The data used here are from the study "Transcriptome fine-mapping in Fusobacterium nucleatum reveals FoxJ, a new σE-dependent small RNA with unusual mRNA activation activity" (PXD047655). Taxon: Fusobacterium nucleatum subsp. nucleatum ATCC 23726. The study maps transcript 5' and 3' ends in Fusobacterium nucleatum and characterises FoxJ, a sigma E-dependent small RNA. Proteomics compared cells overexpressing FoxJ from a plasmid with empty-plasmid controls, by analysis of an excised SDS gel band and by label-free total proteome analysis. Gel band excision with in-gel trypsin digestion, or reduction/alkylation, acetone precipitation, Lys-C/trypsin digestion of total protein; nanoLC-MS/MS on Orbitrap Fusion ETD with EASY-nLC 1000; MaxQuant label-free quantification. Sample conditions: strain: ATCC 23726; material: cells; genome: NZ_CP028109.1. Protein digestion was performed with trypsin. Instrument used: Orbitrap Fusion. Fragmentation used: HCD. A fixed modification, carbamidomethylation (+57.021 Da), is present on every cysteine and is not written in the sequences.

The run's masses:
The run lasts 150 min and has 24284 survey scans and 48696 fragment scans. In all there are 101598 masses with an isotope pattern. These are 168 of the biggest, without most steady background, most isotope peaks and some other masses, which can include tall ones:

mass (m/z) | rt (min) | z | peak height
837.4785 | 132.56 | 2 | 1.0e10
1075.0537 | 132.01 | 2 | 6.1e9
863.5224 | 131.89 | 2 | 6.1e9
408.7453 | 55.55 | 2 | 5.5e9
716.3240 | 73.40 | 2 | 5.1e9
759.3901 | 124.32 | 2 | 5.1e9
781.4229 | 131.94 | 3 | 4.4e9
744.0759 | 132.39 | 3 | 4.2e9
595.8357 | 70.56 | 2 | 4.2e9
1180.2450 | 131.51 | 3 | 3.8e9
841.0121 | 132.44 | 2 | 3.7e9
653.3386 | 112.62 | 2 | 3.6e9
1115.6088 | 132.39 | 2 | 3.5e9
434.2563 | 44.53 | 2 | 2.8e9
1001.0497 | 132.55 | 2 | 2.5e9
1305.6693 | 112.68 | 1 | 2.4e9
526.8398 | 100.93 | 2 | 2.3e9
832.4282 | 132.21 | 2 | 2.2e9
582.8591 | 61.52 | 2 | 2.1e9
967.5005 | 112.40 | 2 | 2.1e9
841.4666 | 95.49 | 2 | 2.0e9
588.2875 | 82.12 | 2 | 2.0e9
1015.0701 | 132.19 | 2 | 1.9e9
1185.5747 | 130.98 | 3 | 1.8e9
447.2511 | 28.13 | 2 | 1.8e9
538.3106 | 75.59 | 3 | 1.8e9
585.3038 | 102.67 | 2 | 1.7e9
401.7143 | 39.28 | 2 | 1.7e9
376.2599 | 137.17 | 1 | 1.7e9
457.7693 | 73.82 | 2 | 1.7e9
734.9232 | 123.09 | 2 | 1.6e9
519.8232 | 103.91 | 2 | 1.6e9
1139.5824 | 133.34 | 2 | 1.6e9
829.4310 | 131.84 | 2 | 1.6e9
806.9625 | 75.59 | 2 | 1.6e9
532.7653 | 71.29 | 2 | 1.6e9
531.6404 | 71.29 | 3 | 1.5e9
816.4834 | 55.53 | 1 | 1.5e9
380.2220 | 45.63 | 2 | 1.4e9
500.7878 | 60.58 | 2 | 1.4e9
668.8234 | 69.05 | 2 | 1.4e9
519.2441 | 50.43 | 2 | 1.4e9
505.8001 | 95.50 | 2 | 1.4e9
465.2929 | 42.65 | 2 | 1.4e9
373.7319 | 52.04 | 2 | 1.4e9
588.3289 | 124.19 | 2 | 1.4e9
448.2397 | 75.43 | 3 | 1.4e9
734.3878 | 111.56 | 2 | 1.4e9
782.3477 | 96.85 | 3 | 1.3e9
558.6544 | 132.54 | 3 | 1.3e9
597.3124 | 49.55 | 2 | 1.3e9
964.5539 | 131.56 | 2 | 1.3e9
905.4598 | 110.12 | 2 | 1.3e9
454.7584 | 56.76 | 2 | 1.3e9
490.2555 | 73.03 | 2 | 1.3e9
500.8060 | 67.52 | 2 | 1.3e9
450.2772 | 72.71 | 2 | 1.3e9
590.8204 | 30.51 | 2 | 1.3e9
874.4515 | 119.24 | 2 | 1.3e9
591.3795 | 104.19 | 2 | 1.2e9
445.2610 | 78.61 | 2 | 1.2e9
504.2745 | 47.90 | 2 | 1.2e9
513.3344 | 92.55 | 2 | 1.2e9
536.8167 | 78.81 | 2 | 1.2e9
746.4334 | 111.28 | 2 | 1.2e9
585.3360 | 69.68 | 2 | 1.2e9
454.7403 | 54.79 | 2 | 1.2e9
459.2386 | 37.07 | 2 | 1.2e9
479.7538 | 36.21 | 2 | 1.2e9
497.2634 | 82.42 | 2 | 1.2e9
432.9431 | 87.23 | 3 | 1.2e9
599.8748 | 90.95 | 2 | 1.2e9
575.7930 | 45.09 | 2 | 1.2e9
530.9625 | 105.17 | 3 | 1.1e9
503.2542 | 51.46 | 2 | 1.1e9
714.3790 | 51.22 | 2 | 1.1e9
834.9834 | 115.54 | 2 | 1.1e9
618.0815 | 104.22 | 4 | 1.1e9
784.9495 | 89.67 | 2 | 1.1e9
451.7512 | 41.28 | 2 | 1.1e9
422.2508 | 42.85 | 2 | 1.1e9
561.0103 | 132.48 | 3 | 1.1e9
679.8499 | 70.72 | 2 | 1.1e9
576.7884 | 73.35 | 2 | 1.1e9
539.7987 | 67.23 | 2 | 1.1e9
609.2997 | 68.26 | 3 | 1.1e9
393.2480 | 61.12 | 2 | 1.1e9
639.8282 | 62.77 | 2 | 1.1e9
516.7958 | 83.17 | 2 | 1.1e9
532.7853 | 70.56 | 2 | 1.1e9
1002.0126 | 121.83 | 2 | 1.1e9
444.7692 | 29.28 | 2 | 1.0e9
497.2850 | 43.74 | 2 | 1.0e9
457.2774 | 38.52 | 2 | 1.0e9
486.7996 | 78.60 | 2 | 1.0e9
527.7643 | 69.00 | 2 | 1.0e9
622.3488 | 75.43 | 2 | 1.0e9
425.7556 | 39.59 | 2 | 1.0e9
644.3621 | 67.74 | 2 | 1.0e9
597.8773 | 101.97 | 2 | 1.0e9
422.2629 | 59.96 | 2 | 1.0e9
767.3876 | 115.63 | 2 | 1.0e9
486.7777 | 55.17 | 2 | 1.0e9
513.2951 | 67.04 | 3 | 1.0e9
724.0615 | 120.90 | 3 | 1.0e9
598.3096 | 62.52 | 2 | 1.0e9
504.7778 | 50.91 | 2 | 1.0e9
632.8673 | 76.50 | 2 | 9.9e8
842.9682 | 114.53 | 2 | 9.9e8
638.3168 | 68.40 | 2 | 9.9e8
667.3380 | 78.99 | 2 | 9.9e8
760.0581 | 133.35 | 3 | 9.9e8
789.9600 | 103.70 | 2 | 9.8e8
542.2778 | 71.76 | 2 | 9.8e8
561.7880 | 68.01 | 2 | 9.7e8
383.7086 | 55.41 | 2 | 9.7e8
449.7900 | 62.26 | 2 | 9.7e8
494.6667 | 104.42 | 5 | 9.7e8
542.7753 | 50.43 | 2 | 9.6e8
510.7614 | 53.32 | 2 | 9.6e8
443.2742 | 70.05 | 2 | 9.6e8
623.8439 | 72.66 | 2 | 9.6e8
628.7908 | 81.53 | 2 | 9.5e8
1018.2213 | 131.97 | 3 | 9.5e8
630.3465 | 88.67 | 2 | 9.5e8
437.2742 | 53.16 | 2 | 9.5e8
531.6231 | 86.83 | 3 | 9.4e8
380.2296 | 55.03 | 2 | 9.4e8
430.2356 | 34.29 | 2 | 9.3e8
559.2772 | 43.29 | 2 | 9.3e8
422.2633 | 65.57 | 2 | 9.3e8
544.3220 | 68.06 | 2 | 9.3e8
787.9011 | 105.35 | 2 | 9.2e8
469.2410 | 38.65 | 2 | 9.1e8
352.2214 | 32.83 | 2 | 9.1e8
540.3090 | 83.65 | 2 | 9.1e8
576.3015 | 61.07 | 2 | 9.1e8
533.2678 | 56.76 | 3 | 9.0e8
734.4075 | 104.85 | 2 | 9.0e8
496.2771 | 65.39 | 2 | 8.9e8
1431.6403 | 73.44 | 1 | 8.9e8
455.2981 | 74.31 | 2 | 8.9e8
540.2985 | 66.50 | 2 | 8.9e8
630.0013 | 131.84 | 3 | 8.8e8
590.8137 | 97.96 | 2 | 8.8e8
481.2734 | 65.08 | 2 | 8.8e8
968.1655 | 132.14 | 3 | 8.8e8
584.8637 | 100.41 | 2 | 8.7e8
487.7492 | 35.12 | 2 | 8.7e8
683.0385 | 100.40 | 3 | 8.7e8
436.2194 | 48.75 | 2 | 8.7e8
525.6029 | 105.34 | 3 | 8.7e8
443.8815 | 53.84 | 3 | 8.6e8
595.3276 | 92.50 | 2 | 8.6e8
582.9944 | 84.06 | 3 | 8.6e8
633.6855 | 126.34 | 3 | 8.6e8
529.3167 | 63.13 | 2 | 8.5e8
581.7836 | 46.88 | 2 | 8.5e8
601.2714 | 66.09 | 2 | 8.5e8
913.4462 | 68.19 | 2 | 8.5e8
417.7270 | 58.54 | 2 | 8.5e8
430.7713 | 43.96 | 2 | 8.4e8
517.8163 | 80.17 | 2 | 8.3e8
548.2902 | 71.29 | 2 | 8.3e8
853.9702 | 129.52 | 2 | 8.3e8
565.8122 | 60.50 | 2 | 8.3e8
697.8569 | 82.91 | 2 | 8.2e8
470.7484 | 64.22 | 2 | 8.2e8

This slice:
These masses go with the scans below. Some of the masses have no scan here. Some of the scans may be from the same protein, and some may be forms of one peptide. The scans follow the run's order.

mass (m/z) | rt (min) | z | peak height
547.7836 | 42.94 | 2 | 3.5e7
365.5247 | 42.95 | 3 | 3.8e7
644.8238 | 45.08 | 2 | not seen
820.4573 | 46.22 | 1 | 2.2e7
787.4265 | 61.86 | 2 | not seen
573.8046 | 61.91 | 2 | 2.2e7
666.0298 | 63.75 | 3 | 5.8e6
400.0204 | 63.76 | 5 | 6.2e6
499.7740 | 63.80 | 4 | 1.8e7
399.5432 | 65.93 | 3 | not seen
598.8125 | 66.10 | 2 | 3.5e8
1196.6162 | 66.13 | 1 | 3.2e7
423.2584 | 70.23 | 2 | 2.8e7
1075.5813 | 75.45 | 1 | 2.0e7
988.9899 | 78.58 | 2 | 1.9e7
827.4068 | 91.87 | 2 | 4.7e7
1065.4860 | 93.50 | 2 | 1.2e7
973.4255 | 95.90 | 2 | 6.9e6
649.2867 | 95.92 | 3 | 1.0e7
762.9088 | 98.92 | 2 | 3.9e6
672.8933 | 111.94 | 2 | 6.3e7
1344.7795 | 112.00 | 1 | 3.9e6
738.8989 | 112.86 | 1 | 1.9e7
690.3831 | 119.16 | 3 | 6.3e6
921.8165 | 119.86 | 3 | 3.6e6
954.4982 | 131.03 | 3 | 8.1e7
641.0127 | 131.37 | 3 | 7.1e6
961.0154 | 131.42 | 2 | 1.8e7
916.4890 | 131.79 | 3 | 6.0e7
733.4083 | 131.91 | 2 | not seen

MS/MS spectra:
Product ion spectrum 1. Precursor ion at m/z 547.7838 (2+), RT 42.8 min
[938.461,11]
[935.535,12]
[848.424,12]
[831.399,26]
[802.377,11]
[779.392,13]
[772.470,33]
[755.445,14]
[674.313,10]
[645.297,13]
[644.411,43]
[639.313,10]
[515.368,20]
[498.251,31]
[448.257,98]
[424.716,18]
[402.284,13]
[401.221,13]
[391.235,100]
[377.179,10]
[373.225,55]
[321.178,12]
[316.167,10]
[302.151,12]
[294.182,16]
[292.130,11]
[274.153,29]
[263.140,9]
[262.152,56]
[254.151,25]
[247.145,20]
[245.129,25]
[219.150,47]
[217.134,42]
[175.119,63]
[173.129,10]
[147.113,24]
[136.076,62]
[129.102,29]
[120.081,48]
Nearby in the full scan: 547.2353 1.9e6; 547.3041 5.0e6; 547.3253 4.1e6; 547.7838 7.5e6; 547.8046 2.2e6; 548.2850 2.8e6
What each peak is: 175.119 [y1], 274.153 [y4^2], 848.424 [y7], 424.716 [y7^2], 498.251 [y8^2], 247.145 [b2], 645.297 [y5-NH3], 831.399 [y7-NH3], 316.167 [b3-H2O], 219.150 [a2], 120.081 [immonium F]
Putative peptide: VFSVDESRR (0.99)
From: Imidazolonepropionase (hutI, Q8RFG1)
Probably mixed in: GTYQEIVKR (2+, m/z 547.30): 402.284 [y3], 515.368 [y4], 644.411 [y5], 772.470 [y6], 935.535 [y7]

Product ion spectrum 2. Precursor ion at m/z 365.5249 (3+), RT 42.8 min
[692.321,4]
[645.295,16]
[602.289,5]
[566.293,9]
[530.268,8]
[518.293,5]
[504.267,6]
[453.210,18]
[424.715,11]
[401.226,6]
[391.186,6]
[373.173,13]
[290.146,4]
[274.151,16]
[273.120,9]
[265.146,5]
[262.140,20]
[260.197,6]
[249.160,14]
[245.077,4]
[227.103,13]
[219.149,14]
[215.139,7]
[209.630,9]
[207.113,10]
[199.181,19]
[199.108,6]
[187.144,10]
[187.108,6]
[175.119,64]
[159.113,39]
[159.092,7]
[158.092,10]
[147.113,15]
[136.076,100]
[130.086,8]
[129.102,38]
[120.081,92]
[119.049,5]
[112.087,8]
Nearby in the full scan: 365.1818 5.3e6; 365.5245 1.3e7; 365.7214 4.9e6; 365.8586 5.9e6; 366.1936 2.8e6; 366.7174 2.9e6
Same neutral mass as scan 1, at another charge and at about the same time. The peaks in common include that scan's y1, y4^2 and y7^2.
What each peak is: 175.119 [y1], 209.630 [y3^2], 274.151 [y4^2], 424.715 [y7^2], 158.092 [y1-NH3], 401.226 [y3-NH3], 265.146 [y4-H2O^2], 645.295 [y5-NH3], 530.268 [b5-H2O], 219.149 [a2], 112.087 [immonium R-NH3], 120.081 [immonium F]
Putative peptide: VFSVDESRR (0.99)
From: Imidazolonepropionase (hutI, Q8RFG1)

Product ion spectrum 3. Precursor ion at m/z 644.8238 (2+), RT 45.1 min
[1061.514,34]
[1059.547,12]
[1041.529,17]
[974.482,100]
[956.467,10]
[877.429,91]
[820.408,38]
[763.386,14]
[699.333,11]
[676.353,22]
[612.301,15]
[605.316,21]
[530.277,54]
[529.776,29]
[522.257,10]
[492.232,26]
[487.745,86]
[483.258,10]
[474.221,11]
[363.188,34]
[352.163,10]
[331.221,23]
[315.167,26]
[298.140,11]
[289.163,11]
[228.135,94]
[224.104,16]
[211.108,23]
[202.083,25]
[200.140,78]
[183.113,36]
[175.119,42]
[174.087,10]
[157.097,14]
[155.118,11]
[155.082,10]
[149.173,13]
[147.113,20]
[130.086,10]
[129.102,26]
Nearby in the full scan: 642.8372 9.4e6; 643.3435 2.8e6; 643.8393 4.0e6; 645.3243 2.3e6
What each peak is: 147.113 [y1], 363.188 [y3], 492.232 [y4], 605.316 [y5], 676.353 [y6], 763.386 [y7], 820.408 [y8], 877.429 [y9], 974.482 [y10], 487.745 [y10^2], 1061.514 [y11], 228.135 [b2], 315.167 [b3], 129.102 [y1-H2O], 130.086 [y1-NH3], 474.221 [y4-H2O], 956.467 [y10-H2O], 522.257 [y11-H2O^2], 211.108 [b2-NH3], 298.140 [b3-NH3], 200.140 [a2], 155.082 [PG internal], 174.087 [NS-CO internal], 202.083 [NS internal], 483.258 [PGGSAL internal]
Putative peptide: INSPGGSALESEK (0.99)
From: Protease IV (FN0873, Q8R672)

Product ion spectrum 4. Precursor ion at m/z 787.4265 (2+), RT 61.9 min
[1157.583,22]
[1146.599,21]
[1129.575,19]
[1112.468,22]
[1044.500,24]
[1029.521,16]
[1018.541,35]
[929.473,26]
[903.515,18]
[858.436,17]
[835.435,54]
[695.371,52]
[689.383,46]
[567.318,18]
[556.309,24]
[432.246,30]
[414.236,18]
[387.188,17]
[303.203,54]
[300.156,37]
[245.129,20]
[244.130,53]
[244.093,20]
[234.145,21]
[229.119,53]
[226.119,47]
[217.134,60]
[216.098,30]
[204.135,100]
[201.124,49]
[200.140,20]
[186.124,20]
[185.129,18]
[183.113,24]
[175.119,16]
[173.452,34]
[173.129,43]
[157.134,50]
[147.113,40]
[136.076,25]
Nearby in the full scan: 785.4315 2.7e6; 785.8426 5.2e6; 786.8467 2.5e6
What each peak is: 147.113 [y1], 204.135 [y2], 303.203 [y3], 432.246 [y4], 689.383 [y7], 903.515 [y9], 1018.541 [y10], 1146.599 [y11], 695.371 [y13^2], 185.129 [b2], 300.156 [b3], 556.309 [b5], 1029.521 [b10], 186.124 [y2-H2O], 414.236 [y4-H2O], 1129.575 [y11-NH3], 157.134 [a2], 173.129 [SI-CO internal], 183.113 [SI-H2O internal], 201.124 [SI internal], 216.098 [QD-CO internal], 229.119 [ID internal], 244.093 [QD internal], 244.130 [DK internal], 387.188 [DTIG internal]
Putative peptide: AIDKQDTIGSIEVGK (0.99)
From: Imidazolonepropionase (hutI, Q8RFG1)
Probably mixed in: TPSKIDAYGAGYISK (2+, m/z 785.91): 234.145 [y2], 567.318 [y5], 858.436 [y8], 929.473 [y9], 1044.500 [y10], 1157.583 [y11]

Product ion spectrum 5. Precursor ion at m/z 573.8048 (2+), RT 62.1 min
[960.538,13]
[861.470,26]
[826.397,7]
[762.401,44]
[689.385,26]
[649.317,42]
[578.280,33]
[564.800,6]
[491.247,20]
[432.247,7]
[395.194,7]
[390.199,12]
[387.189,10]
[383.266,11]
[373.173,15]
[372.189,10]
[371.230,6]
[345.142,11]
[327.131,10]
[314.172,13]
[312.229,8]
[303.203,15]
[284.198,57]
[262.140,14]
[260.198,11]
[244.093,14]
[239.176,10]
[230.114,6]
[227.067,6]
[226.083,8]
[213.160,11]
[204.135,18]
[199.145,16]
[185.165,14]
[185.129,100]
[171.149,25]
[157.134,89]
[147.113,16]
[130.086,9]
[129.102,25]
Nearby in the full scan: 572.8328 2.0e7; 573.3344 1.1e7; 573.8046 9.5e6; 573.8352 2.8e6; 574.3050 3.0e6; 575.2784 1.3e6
Against scan 4, this peptide measures about 427.24 Da lighter. Shared peaks include that scan's y1, y2, y3, y4 and y7.
What each peak is: 147.113 [y1], 204.135 [y2], 303.203 [y3], 432.247 [y4], 689.385 [y7], 244.093 [b2], 345.142 [b3], 129.102 [y1-H2O], 130.086 [y1-NH3], 226.083 [b2-H2O], 227.067 [b2-NH3], 327.131 [b3-H2O], 826.397 [b8-H2O], 564.800 [parent-H2O^2]
Putative peptide: QDTIGSIEVGK (0.99)
From: Imidazolonepropionase (hutI, Q8RFG1)
Probably mixed in: AIVVLASTQDK (2+, m/z 572.83): 185.129 [b2], 262.140 [y2], 284.198 [b3], 383.266 [b4], 390.199 [y3], 491.247 [y4], 578.280 [y5], 649.317 [y6], 762.401 [y7], 861.470 [y8], 960.538 [y9]

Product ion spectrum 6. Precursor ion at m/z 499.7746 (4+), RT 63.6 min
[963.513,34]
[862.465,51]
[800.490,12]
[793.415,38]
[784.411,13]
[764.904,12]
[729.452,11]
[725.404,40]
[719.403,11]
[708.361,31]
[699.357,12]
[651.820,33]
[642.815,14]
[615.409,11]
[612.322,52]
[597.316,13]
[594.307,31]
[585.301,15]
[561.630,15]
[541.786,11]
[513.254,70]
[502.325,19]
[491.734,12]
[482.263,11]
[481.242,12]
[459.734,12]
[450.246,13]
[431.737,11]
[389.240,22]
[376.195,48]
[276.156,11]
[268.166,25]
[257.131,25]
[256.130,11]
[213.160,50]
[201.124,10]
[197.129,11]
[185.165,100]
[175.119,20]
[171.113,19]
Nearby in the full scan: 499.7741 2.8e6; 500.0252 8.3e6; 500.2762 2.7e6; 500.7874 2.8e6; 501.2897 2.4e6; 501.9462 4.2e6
What each peak is: 175.119 [y1], 376.195 [y4], 513.254 [y5], 257.131 [y5^2], 612.322 [y6], 725.404 [y7], 862.465 [y8], 431.737 [y8^2], 963.513 [y9], 482.263 [y9^2], 594.307 [y11^2], 651.820 [y12^2], 708.361 [y13^2], 764.904 [y14^2], 793.415 [y15^2], 561.630 [y16^3], 213.160 [b2], 541.786 [y10-H2O^2], 585.301 [y11-H2O^2], 642.815 [y12-H2O^2], 699.357 [y13-H2O^2], 784.411 [y15-H2O^2], 185.165 [a2], 171.113 [GL internal], 201.124 [VT internal], 256.130 [TPG internal], 268.166 [PGL internal]
Putative peptide: LVTPGLIDSHTHLVHGGSR (0.99)
From: Imidazolonepropionase (hutI, Q8RFG1)

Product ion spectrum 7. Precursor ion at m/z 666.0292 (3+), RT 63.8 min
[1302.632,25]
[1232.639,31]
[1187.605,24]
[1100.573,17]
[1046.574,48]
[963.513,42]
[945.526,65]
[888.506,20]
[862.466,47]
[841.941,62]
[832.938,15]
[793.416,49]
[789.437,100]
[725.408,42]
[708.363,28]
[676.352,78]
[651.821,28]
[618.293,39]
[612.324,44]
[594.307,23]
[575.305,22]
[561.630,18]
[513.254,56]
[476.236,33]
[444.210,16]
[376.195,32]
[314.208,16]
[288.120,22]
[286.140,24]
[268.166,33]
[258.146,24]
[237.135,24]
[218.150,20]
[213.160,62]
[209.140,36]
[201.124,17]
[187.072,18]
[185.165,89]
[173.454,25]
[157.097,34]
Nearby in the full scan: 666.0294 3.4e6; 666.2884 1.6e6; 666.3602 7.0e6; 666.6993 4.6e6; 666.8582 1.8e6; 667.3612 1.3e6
The same neutral mass as scan 6, at another charge and at about the same time. The peaks in common include that scan's y7, y8, y9, y11^2, y12^2, y13^2, y15^2 and y16^3.
What each peak is: 376.195 [y4], 513.254 [y5], 612.324 [y6], 725.408 [y7], 862.466 [y8], 963.513 [y9], 1100.573 [y10], 1187.605 [y11], 594.307 [y11^2], 1302.632 [y12], 651.821 [y12^2], 708.363 [y13^2], 793.416 [y15^2], 841.941 [y16^2], 561.630 [y16^3], 213.160 [b2], 314.208 [b3], 832.938 [y16-H2O^2], 185.165 [a2], 201.124 [VT internal], 209.140 [VH-CO internal], 237.135 [VH internal], 268.166 [PGL internal]
Putative peptide: LVTPGLIDSHTHLVHGGSR (0.99)
From: Imidazolonepropionase (hutI, Q8RFG1)
Probably mixed in: VGETGVITVEEAK (2+, m/z 666.36): 157.097 [b2], 218.150 [y2], 286.140 [b3], 444.210 [b5], 476.236 [y4], 575.305 [y5], 676.352 [y6], 789.437 [y7], 888.506 [y8], 945.526 [y9], 1046.574 [y10], 1232.639 [y12]

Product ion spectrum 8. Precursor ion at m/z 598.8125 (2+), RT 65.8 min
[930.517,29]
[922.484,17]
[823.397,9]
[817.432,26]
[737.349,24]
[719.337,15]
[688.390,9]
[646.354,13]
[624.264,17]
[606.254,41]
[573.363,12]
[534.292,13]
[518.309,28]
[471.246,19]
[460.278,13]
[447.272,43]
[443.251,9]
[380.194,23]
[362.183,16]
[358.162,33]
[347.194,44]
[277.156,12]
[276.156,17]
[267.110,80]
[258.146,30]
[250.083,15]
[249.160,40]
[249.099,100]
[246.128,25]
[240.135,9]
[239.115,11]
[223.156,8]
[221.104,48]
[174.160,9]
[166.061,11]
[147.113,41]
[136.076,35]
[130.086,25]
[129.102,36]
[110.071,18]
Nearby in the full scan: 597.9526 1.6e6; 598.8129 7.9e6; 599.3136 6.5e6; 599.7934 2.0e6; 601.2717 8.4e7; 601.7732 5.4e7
What each peak is: 147.113 [y1], 276.156 [y2], 347.194 [y3], 460.278 [y4], 573.363 [y5], 688.390 [y6], 817.432 [y7], 930.517 [y8], 534.292 [y9^2], 267.110 [b2], 380.194 [b3], 624.264 [b5], 737.349 [b6], 129.102 [y1-H2O], 130.086 [y1-NH3], 258.146 [y2-H2O], 443.251 [y4-NH3], 249.099 [b2-H2O], 362.183 [b3-H2O], 606.254 [b5-H2O], 719.337 [b6-H2O], 239.115 [a2], 358.162 [IED internal], 471.246 [IEDL internal], 110.071 [immonium H]
Putative peptide: EHIEDLIAEK (0.99)
From: Uncharacterized protein (HMPREF0397_1125, D5RD40)

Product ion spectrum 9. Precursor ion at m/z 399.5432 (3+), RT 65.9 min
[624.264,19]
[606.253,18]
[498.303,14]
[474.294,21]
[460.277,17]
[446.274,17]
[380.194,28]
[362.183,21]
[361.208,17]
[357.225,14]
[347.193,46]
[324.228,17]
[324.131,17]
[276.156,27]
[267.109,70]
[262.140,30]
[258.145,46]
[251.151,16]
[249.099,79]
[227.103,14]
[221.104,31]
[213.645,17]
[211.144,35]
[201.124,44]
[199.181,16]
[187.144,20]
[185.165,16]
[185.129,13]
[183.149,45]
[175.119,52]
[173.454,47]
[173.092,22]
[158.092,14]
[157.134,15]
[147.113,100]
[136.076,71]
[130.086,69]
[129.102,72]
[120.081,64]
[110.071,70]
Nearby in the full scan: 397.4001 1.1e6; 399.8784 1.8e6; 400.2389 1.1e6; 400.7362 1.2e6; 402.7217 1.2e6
The same neutral mass as scan 8, in a different charge state and at about the same time. The peaks in common include that scan's b2, b3, b5, y1, y2, y3 and y4.
What each peak is: 147.113 [y1], 276.156 [y2], 347.193 [y3], 460.277 [y4], 267.109 [b2], 380.194 [b3], 624.264 [b5], 129.102 [y1-H2O], 130.086 [y1-NH3], 258.145 [y2-H2O], 249.099 [b2-H2O], 362.183 [b3-H2O], 606.253 [b5-H2O], 157.134 [IA-CO internal], 185.129 [IA internal], 251.151 [HI internal], 110.071 [immonium H]
Putative peptide: EHIEDLIAEK (0.99)
From: Uncharacterized protein (HMPREF0397_1125, D5RD40)

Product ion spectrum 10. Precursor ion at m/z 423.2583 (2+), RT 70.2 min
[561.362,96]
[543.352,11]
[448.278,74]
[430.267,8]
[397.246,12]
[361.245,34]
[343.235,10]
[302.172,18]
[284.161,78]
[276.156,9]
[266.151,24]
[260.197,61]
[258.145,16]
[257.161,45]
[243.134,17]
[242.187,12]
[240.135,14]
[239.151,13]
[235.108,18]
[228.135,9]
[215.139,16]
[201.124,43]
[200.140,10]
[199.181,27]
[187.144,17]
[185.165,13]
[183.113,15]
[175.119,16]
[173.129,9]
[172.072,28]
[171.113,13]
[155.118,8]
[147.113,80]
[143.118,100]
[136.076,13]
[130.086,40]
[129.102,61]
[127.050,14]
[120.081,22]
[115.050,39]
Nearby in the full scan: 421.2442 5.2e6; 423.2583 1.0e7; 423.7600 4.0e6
What each peak is: 147.113 [y1], 260.197 [y2], 361.245 [y3], 448.278 [y4], 561.362 [y5], 115.050 [b2], 172.072 [b3], 129.102 [y1-H2O], 130.086 [y1-NH3], 242.187 [y2-H2O], 343.235 [y3-H2O], 430.267 [y4-H2O], 543.352 [y5-H2O], 143.118 [GI-CO internal], 171.113 [GI internal], 173.129 [LS-CO internal], 183.113 [LS-H2O internal], 187.144 [TL-CO internal], 201.124 [LS internal], 215.139 [TL internal], 228.135 [GGI internal], 284.161 [LST-H2O internal], 302.172 [LST internal]
Putative peptide: GGGILSTLK (0.99)
From: Imidazolonepropionase (hutI, Q8RFG1)

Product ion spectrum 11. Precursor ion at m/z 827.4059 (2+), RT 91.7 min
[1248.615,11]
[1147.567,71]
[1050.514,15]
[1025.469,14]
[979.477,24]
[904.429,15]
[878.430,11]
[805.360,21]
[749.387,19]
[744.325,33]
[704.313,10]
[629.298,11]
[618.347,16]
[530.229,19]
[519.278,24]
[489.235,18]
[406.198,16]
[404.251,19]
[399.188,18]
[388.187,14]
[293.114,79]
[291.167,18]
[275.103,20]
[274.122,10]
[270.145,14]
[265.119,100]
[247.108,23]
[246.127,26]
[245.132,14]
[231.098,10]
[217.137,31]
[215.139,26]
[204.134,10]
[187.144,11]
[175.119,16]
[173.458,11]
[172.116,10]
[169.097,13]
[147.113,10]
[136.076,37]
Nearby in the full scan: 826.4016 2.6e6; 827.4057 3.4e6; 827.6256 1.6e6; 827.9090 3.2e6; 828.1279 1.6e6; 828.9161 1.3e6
What each peak is: 147.113 [y1], 204.134 [y2], 291.167 [y3], 404.251 [y4], 519.278 [y5], 618.347 [y6], 749.387 [y7], 878.430 [y8], 979.477 [y9], 1050.514 [y10], 1147.567 [y11], 1248.615 [y12], 293.114 [b2], 406.198 [b3], 275.103 [b2-H2O], 388.187 [b3-H2O], 489.235 [b4-H2O], 265.119 [a2], 169.097 [PA internal], 187.144 [LT-CO internal], 215.139 [LT internal], 231.098 [TE internal], 270.145 [TPA internal], 399.188 [PATE internal], 530.229 [PATEM internal], 629.298 [PATEMV internal], 136.076 [immonium Y]
Putative peptide: EYLTPATEMVDLSGK (0.99)
From: Imidazolonepropionase (hutI, Q8RFG1)

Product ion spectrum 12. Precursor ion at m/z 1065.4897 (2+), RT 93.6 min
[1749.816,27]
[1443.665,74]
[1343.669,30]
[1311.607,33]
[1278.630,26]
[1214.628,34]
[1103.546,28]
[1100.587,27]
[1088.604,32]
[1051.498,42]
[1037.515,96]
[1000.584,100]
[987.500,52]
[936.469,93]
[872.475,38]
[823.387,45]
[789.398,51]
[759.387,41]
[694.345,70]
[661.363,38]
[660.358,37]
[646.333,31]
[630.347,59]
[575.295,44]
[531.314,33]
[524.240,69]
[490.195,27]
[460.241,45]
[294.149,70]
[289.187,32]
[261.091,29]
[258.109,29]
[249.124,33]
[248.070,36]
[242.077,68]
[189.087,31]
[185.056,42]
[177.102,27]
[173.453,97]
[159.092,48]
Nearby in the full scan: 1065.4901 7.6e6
What each peak is: 294.149 [y2], 524.240 [y4], 694.345 [y6], 823.387 [y7], 936.469 [y8], 1051.498 [y9], 1278.630 [y11], 189.087 [b2], 460.241 [y4-CH4SO], 630.347 [y6-CH4SO], 759.387 [y7-CH4SO], 872.475 [y8-CH4SO], 987.500 [y9-CH4SO], 1100.587 [y10-CH4SO], 1214.628 [y11-CH4SO], 1343.669 [y12-CH4SO], 258.109 [b3-H2O]
Putative peptide: TSSCSSLENLDIEGLTEM(+15.99)K (0.90)
From: Uncharacterized protein (HMPREF0397_1125, D5RD40)

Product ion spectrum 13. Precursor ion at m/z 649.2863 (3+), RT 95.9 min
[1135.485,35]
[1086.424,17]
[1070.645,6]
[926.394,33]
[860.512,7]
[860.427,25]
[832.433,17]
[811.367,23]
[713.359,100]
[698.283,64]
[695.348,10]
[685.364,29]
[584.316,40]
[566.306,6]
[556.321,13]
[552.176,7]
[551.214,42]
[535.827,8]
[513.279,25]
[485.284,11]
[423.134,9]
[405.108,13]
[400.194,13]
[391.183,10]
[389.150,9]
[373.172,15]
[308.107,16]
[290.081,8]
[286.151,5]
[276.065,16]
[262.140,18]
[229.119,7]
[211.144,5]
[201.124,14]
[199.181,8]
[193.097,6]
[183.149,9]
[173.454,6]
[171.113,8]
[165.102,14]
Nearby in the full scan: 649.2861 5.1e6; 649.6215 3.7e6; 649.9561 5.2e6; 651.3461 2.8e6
What each peak is: 262.140 [y2], 391.183 [y3], 551.214 [y4], 698.283 [y5], 811.367 [y6], 926.394 [y7], 1086.424 [y8], 286.151 [b2], 400.194 [b3], 513.279 [b4], 584.316 [b5], 713.359 [b6], 860.427 [b7], 1135.485 [b9], 373.172 [y3-H2O], 566.306 [b5-H2O], 695.348 [b6-H2O], 485.284 [a4], 556.321 [a5], 685.364 [a6], 832.433 [a7], 201.124 [DI-CO internal], 229.119 [DI internal], 276.065 [CD internal], 290.081 [CE internal], 308.107 [FC internal], 389.150 [CDI internal], 405.108 [CED internal], 423.134 [FCD internal], 552.176 [EFCD internal]
Putative peptide: ERNLAEFCDIFCEDK (0.99)
From: Imidazolonepropionase (hutI, Q8RFG1)

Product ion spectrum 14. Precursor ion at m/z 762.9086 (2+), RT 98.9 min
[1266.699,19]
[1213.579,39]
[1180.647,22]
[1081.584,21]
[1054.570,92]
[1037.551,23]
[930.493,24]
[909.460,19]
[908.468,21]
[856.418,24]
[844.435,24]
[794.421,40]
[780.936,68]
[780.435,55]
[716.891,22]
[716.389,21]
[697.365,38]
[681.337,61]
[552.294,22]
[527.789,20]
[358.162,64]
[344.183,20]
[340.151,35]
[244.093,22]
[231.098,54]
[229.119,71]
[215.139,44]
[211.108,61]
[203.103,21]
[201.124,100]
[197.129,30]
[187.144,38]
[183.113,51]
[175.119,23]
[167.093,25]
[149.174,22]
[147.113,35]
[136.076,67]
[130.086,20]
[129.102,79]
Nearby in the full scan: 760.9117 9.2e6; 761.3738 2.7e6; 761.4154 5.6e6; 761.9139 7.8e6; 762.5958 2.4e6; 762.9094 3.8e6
What each peak is: none
Putative peptide: no reliable match

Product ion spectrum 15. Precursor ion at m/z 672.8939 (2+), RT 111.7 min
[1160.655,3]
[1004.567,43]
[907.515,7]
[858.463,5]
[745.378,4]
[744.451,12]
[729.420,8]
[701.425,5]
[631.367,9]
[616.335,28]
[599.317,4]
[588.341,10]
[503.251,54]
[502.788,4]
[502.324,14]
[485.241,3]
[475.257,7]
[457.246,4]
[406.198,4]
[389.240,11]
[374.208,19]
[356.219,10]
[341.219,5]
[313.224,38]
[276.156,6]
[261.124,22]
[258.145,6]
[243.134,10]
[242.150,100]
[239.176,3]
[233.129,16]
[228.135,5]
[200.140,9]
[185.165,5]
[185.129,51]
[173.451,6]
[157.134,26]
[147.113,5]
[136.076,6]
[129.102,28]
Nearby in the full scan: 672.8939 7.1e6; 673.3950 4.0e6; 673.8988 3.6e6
What each peak is: 147.113 [y1], 276.156 [y2], 389.240 [y3], 502.324 [y4], 631.367 [y5], 744.451 [y6], 907.515 [y7], 1004.567 [y8], 502.788 [y8^2], 1160.655 [y10], 185.129 [b2], 242.150 [b3], 341.219 [b4], 129.102 [y1-H2O], 258.145 [y2-H2O], 157.134 [a2], 313.224 [a4], 228.135 [AGV internal], 233.129 [PY-CO internal], 243.134 [LE internal], 261.124 [PY internal], 356.219 [LEI internal], 374.208 [PYL internal], 406.198 [YLE internal], 503.251 [PYLE internal], 616.335 [PYLEI internal], 729.420 [PYLEIL internal], 136.076 [immonium Y]
Putative peptide: IAGVPYLEILEK (0.99)
From: Imidazolonepropionase (hutI, Q8RFG1)

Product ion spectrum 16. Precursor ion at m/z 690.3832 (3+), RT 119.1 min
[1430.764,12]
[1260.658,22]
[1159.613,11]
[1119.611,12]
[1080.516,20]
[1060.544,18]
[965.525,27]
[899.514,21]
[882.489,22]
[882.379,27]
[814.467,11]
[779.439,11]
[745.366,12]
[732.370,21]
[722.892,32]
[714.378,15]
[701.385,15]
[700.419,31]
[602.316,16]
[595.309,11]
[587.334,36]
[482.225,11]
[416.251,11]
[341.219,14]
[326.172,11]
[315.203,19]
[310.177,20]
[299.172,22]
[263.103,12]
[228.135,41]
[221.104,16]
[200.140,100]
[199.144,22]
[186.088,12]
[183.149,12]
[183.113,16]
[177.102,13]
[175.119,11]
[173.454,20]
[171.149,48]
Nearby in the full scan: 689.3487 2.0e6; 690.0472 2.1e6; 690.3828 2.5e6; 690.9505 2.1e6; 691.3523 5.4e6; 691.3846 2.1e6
What each peak is: 310.177 [y2], 482.225 [y4], 595.309 [y5], 732.370 [y6], 1060.544 [y9], 1159.613 [y10], 1260.658 [y11], 1430.764 [y13], 228.135 [b2], 341.219 [b3], 814.467 [b16-NH3^2], 200.140 [a2], 299.172 [LAN internal]
Putative peptide: NILANLGITVNTLHIGDYK (0.99)
From: Protease IV (FN0873, Q8R672)
Probably mixed in: ASEVVLEAGALDVLVADTPAK (3+, m/z 690.05): 315.203 [y3], 416.251 [y4], 602.316 [y6], 701.385 [y7]

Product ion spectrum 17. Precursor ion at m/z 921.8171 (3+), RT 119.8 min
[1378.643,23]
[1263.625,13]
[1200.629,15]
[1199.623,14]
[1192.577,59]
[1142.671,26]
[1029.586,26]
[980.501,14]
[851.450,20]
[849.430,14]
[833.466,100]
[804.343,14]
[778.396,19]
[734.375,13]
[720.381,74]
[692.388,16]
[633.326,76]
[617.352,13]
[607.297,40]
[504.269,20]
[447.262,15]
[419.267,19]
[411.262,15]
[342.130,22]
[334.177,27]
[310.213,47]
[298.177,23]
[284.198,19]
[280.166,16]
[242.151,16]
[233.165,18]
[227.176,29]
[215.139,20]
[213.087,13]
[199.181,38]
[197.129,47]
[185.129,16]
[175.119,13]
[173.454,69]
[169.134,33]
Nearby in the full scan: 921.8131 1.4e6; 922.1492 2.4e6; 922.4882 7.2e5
What each peak is: 633.326 [y5], 734.375 [y6], 1378.643 [y12], 227.176 [b2], 284.198 [b3], 447.262 [b4], 199.181 [a2], 419.267 [a4], 280.166 [PVT-H2O internal], 298.177 [PVT internal], 334.177 [LGY internal], 411.262 [PVTL internal]
Putative peptide: ILGYLQPVTLVSTFM(+15.99)AAHATPPEYK (0.90)
From: Imidazolonepropionase (hutI, Q8RFG1)
Probably mixed in: IHGANNIIPVLIEGEPDESFIDELK (3+, m/z 921.48): 504.269 [y4], 607.297 [b6], 617.352 [y5], 720.381 [b7], 833.466 [b8], 851.450 [y7], 980.501 [y8], 1029.586 [b10], 1142.671 [b11], 1192.577 [y10]

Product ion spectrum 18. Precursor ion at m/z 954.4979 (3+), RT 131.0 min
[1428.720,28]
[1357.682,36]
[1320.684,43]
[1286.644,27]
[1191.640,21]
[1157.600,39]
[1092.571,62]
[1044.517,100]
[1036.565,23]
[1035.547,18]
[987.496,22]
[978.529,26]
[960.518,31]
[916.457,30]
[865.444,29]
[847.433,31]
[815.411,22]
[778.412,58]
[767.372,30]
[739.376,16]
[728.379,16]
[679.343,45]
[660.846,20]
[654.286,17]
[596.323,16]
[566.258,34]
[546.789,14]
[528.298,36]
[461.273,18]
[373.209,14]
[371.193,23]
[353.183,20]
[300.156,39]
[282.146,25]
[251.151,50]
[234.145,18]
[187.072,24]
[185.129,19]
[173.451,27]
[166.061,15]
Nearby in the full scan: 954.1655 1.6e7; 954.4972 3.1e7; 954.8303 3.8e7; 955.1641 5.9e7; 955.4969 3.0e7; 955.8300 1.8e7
What each peak is: 528.298 [y4], 728.379 [y6], 815.411 [y7], 916.457 [y8], 987.496 [y9], 1044.517 [y10], 1157.600 [y11], 1286.644 [y12], 1357.682 [y13], 1428.720 [y14], 251.151 [b2], 566.258 [b5], 679.343 [b6], 778.412 [b7], 865.444 [b8], 978.529 [b9], 1035.547 [b10], 1092.571 [b11], 546.789 [b11^2], 1191.640 [b12], 596.323 [b12^2], 1320.684 [b13], 660.846 [b13^2], 847.433 [b8-H2O], 960.518 [b9-H2O], 185.129 [LA internal], 187.072 [AD internal], 282.146 [ELG-H2O internal], 300.156 [ELG internal], 371.193 [AELG internal]
Putative peptide: IHADEIVSLGGVELAAELGATSAEHLMK (0.50) or IHADEIVSLGGVELAAEIGATSAEHLMK (0.50)
Leucine and isoleucine cannot be told apart here.
From: Imidazolonepropionase (hutI, Q8RFG1)

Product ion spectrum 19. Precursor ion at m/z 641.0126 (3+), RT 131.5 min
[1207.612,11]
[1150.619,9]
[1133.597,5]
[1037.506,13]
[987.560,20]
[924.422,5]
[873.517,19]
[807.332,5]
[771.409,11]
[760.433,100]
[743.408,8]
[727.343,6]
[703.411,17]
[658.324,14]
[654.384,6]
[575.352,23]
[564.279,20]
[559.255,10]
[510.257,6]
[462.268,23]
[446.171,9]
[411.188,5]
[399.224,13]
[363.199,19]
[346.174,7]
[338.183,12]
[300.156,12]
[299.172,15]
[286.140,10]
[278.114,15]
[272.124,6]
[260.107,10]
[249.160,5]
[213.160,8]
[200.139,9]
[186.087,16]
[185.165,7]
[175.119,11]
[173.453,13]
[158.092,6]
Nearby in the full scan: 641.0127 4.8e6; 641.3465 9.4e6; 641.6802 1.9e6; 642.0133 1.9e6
What each peak is: 175.119 [y1], 363.199 [y3], 462.268 [y4], 575.352 [y5], 703.411 [y6], 760.433 [y7], 873.517 [y8], 987.560 [y9], 1150.619 [y10], 260.107 [b2], 446.171 [b4], 559.255 [b5], 658.324 [b6], 771.409 [b7], 158.092 [y1-NH3], 346.174 [y3-NH3], 743.408 [y7-NH3], 1133.597 [y10-NH3], 185.165 [LV-CO internal], 186.087 [GQ internal], 213.160 [LV internal], 278.114 [YN internal], 299.172 [IGQ internal], 300.156 [ADL internal], 399.224 [ADLV internal]
Putative peptide: MQADLVLYNIGQLVTSR (0.99)
From: Imidazolonepropionase (hutI, Q8RFG1)

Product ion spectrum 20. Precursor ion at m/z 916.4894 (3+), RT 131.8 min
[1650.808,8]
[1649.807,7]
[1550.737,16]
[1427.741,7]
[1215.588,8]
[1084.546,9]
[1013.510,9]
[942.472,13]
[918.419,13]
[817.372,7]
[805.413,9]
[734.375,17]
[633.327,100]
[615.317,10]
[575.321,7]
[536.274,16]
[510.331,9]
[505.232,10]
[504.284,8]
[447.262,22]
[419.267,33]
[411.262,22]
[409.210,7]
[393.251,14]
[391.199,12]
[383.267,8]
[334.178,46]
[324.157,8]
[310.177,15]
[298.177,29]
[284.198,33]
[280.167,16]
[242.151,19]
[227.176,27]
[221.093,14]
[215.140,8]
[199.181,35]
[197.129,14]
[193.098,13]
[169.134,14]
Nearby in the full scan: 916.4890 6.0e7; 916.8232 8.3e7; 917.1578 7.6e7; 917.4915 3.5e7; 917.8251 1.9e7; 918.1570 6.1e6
Against scan 17, the neutral mass is about 15.98 Da lighter. Recurring here: scan 17's b2, b3, b4, y5 and y6.
What each peak is: 310.177 [y2], 536.274 [y4], 633.327 [y5], 734.375 [y6], 805.413 [y7], 942.472 [y8], 1013.510 [y9], 1084.546 [y10], 1215.588 [y11], 1550.737 [y14], 1649.807 [y15], 227.176 [b2], 284.198 [b3], 447.262 [b4], 615.317 [y5-H2O], 199.181 [a2], 419.267 [a4], 169.134 [PV-CO internal], 193.098 [GY-CO internal], 197.129 [PV internal], 215.140 [TL internal], 221.093 [GY internal], 242.151 [LQ internal], 280.167 [PVT-H2O internal], 298.177 [PVT internal], 324.157 [PPE internal], 334.178 [LGY internal], 411.262 [PVTL internal], 510.331 [PVTLV internal], 1650.808 [y15+i]
Putative peptide: ILGYLQPVTLVSTFMAAHATPPEYK (0.99)
From: Imidazolonepropionase (hutI, Q8RFG1)

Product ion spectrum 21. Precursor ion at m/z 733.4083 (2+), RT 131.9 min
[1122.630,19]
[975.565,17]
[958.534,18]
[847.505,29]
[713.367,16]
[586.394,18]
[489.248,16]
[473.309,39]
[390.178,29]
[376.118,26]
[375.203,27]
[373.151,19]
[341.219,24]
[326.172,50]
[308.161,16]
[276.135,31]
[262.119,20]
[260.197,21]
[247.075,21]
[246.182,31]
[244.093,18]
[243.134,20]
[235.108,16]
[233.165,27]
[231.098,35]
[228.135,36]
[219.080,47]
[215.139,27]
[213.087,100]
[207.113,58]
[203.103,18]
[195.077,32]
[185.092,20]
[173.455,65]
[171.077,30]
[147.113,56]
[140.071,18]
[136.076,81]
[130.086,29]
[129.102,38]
What each peak is: 147.113 [y1], 246.182 [y2], 473.309 [y4], 586.394 [y5], 847.505 [y7], 975.565 [y8], 1122.630 [y9], 231.098 [b2], 129.102 [y1-H2O], 130.086 [y1-NH3], 958.534 [y8-NH3], 213.087 [b2-H2O], 326.172 [b3-H2O], 203.103 [a2], 341.219 [INL internal], 375.203 [NFI internal], 390.178 [FQN internal], 489.248 [NFIN internal]
Putative peptide: ETLFQNFINLVK (0.99)
From: Protease IV (FN0873, Q8R672)

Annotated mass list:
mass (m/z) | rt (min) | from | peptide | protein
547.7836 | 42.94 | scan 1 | VFSVDESRR | hutI
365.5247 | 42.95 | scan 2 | VFSVDESRR | hutI
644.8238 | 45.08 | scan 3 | INSPGGSALESEK | Protease IV (Q8R672)
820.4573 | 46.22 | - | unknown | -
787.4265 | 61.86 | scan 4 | AIDKQDTIGSIEVGK | hutI
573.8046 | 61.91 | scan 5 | QDTIGSIEVGK | hutI
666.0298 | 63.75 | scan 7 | LVTPGLIDSHTHLVHGGSR | hutI
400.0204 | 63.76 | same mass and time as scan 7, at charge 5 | LVTPGLIDSHTHLVHGGSR | hutI
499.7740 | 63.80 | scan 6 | LVTPGLIDSHTHLVHGGSR | hutI
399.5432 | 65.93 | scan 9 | EHIEDLIAEK | Uncharacterized protein (D5RD40)
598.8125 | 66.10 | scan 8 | EHIEDLIAEK | Uncharacterized protein (D5RD40)
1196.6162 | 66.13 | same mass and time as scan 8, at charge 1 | EHIEDLIAEK | Uncharacterized protein (D5RD40)
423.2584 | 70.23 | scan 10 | GGGILSTLK | hutI
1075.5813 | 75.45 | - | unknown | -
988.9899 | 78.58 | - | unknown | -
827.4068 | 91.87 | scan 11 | EYLTPATEMVDLSGK | hutI
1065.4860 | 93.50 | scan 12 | TSSCSSLENLDIEGLTEM(+15.99)K | Uncharacterized protein (D5RD40)
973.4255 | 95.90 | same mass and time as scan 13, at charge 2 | ERNLAEFCDIFCEDK | hutI
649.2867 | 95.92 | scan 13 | ERNLAEFCDIFCEDK | hutI
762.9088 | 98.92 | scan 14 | unknown | -
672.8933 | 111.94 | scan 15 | IAGVPYLEILEK | hutI
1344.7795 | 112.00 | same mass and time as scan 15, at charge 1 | IAGVPYLEILEK | hutI
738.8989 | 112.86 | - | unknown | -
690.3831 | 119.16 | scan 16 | NILANLGITVNTLHIGDYK | Protease IV (Q8R672)
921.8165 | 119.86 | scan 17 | ILGYLQPVTLVSTFM(+15.99)AAHATPPEYK | hutI
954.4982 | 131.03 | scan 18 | IHADEIVSLGGVELAAELGATSAEHLMK (I or L uncertain) | hutI
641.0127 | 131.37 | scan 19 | MQADLVLYNIGQLVTSR | hutI
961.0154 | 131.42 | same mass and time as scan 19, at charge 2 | MQADLVLYNIGQLVTSR | hutI
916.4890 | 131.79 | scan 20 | ILGYLQPVTLVSTFMAAHATPPEYK | hutI
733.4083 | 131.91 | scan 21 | ETLFQNFINLVK | Protease IV (Q8R672)

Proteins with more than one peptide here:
- Scans 1, 2, 4, 5, 6, 7, 10, 11, 13, 15, 17, 18, 19 and 20: 11 peptides of Imidazolonepropionase (hutI, Q8RFG1). These scans cover residues 1-17, 55-88, 96-116, 167-191, 210-233, 247-274 and 362-376 of its 413 residues.
- Scans 3, 16 and 21: 3 peptides of Protease IV (FN0873, Q8R672). These scans cover residues 107-125, 149-160 and 272-284 of its 494 residues.
- Scans 8, 9 and 12: 2 peptides of Uncharacterized protein (HMPREF0397_1125, D5RD40). These scans cover residues 48-76 of its 90 residues.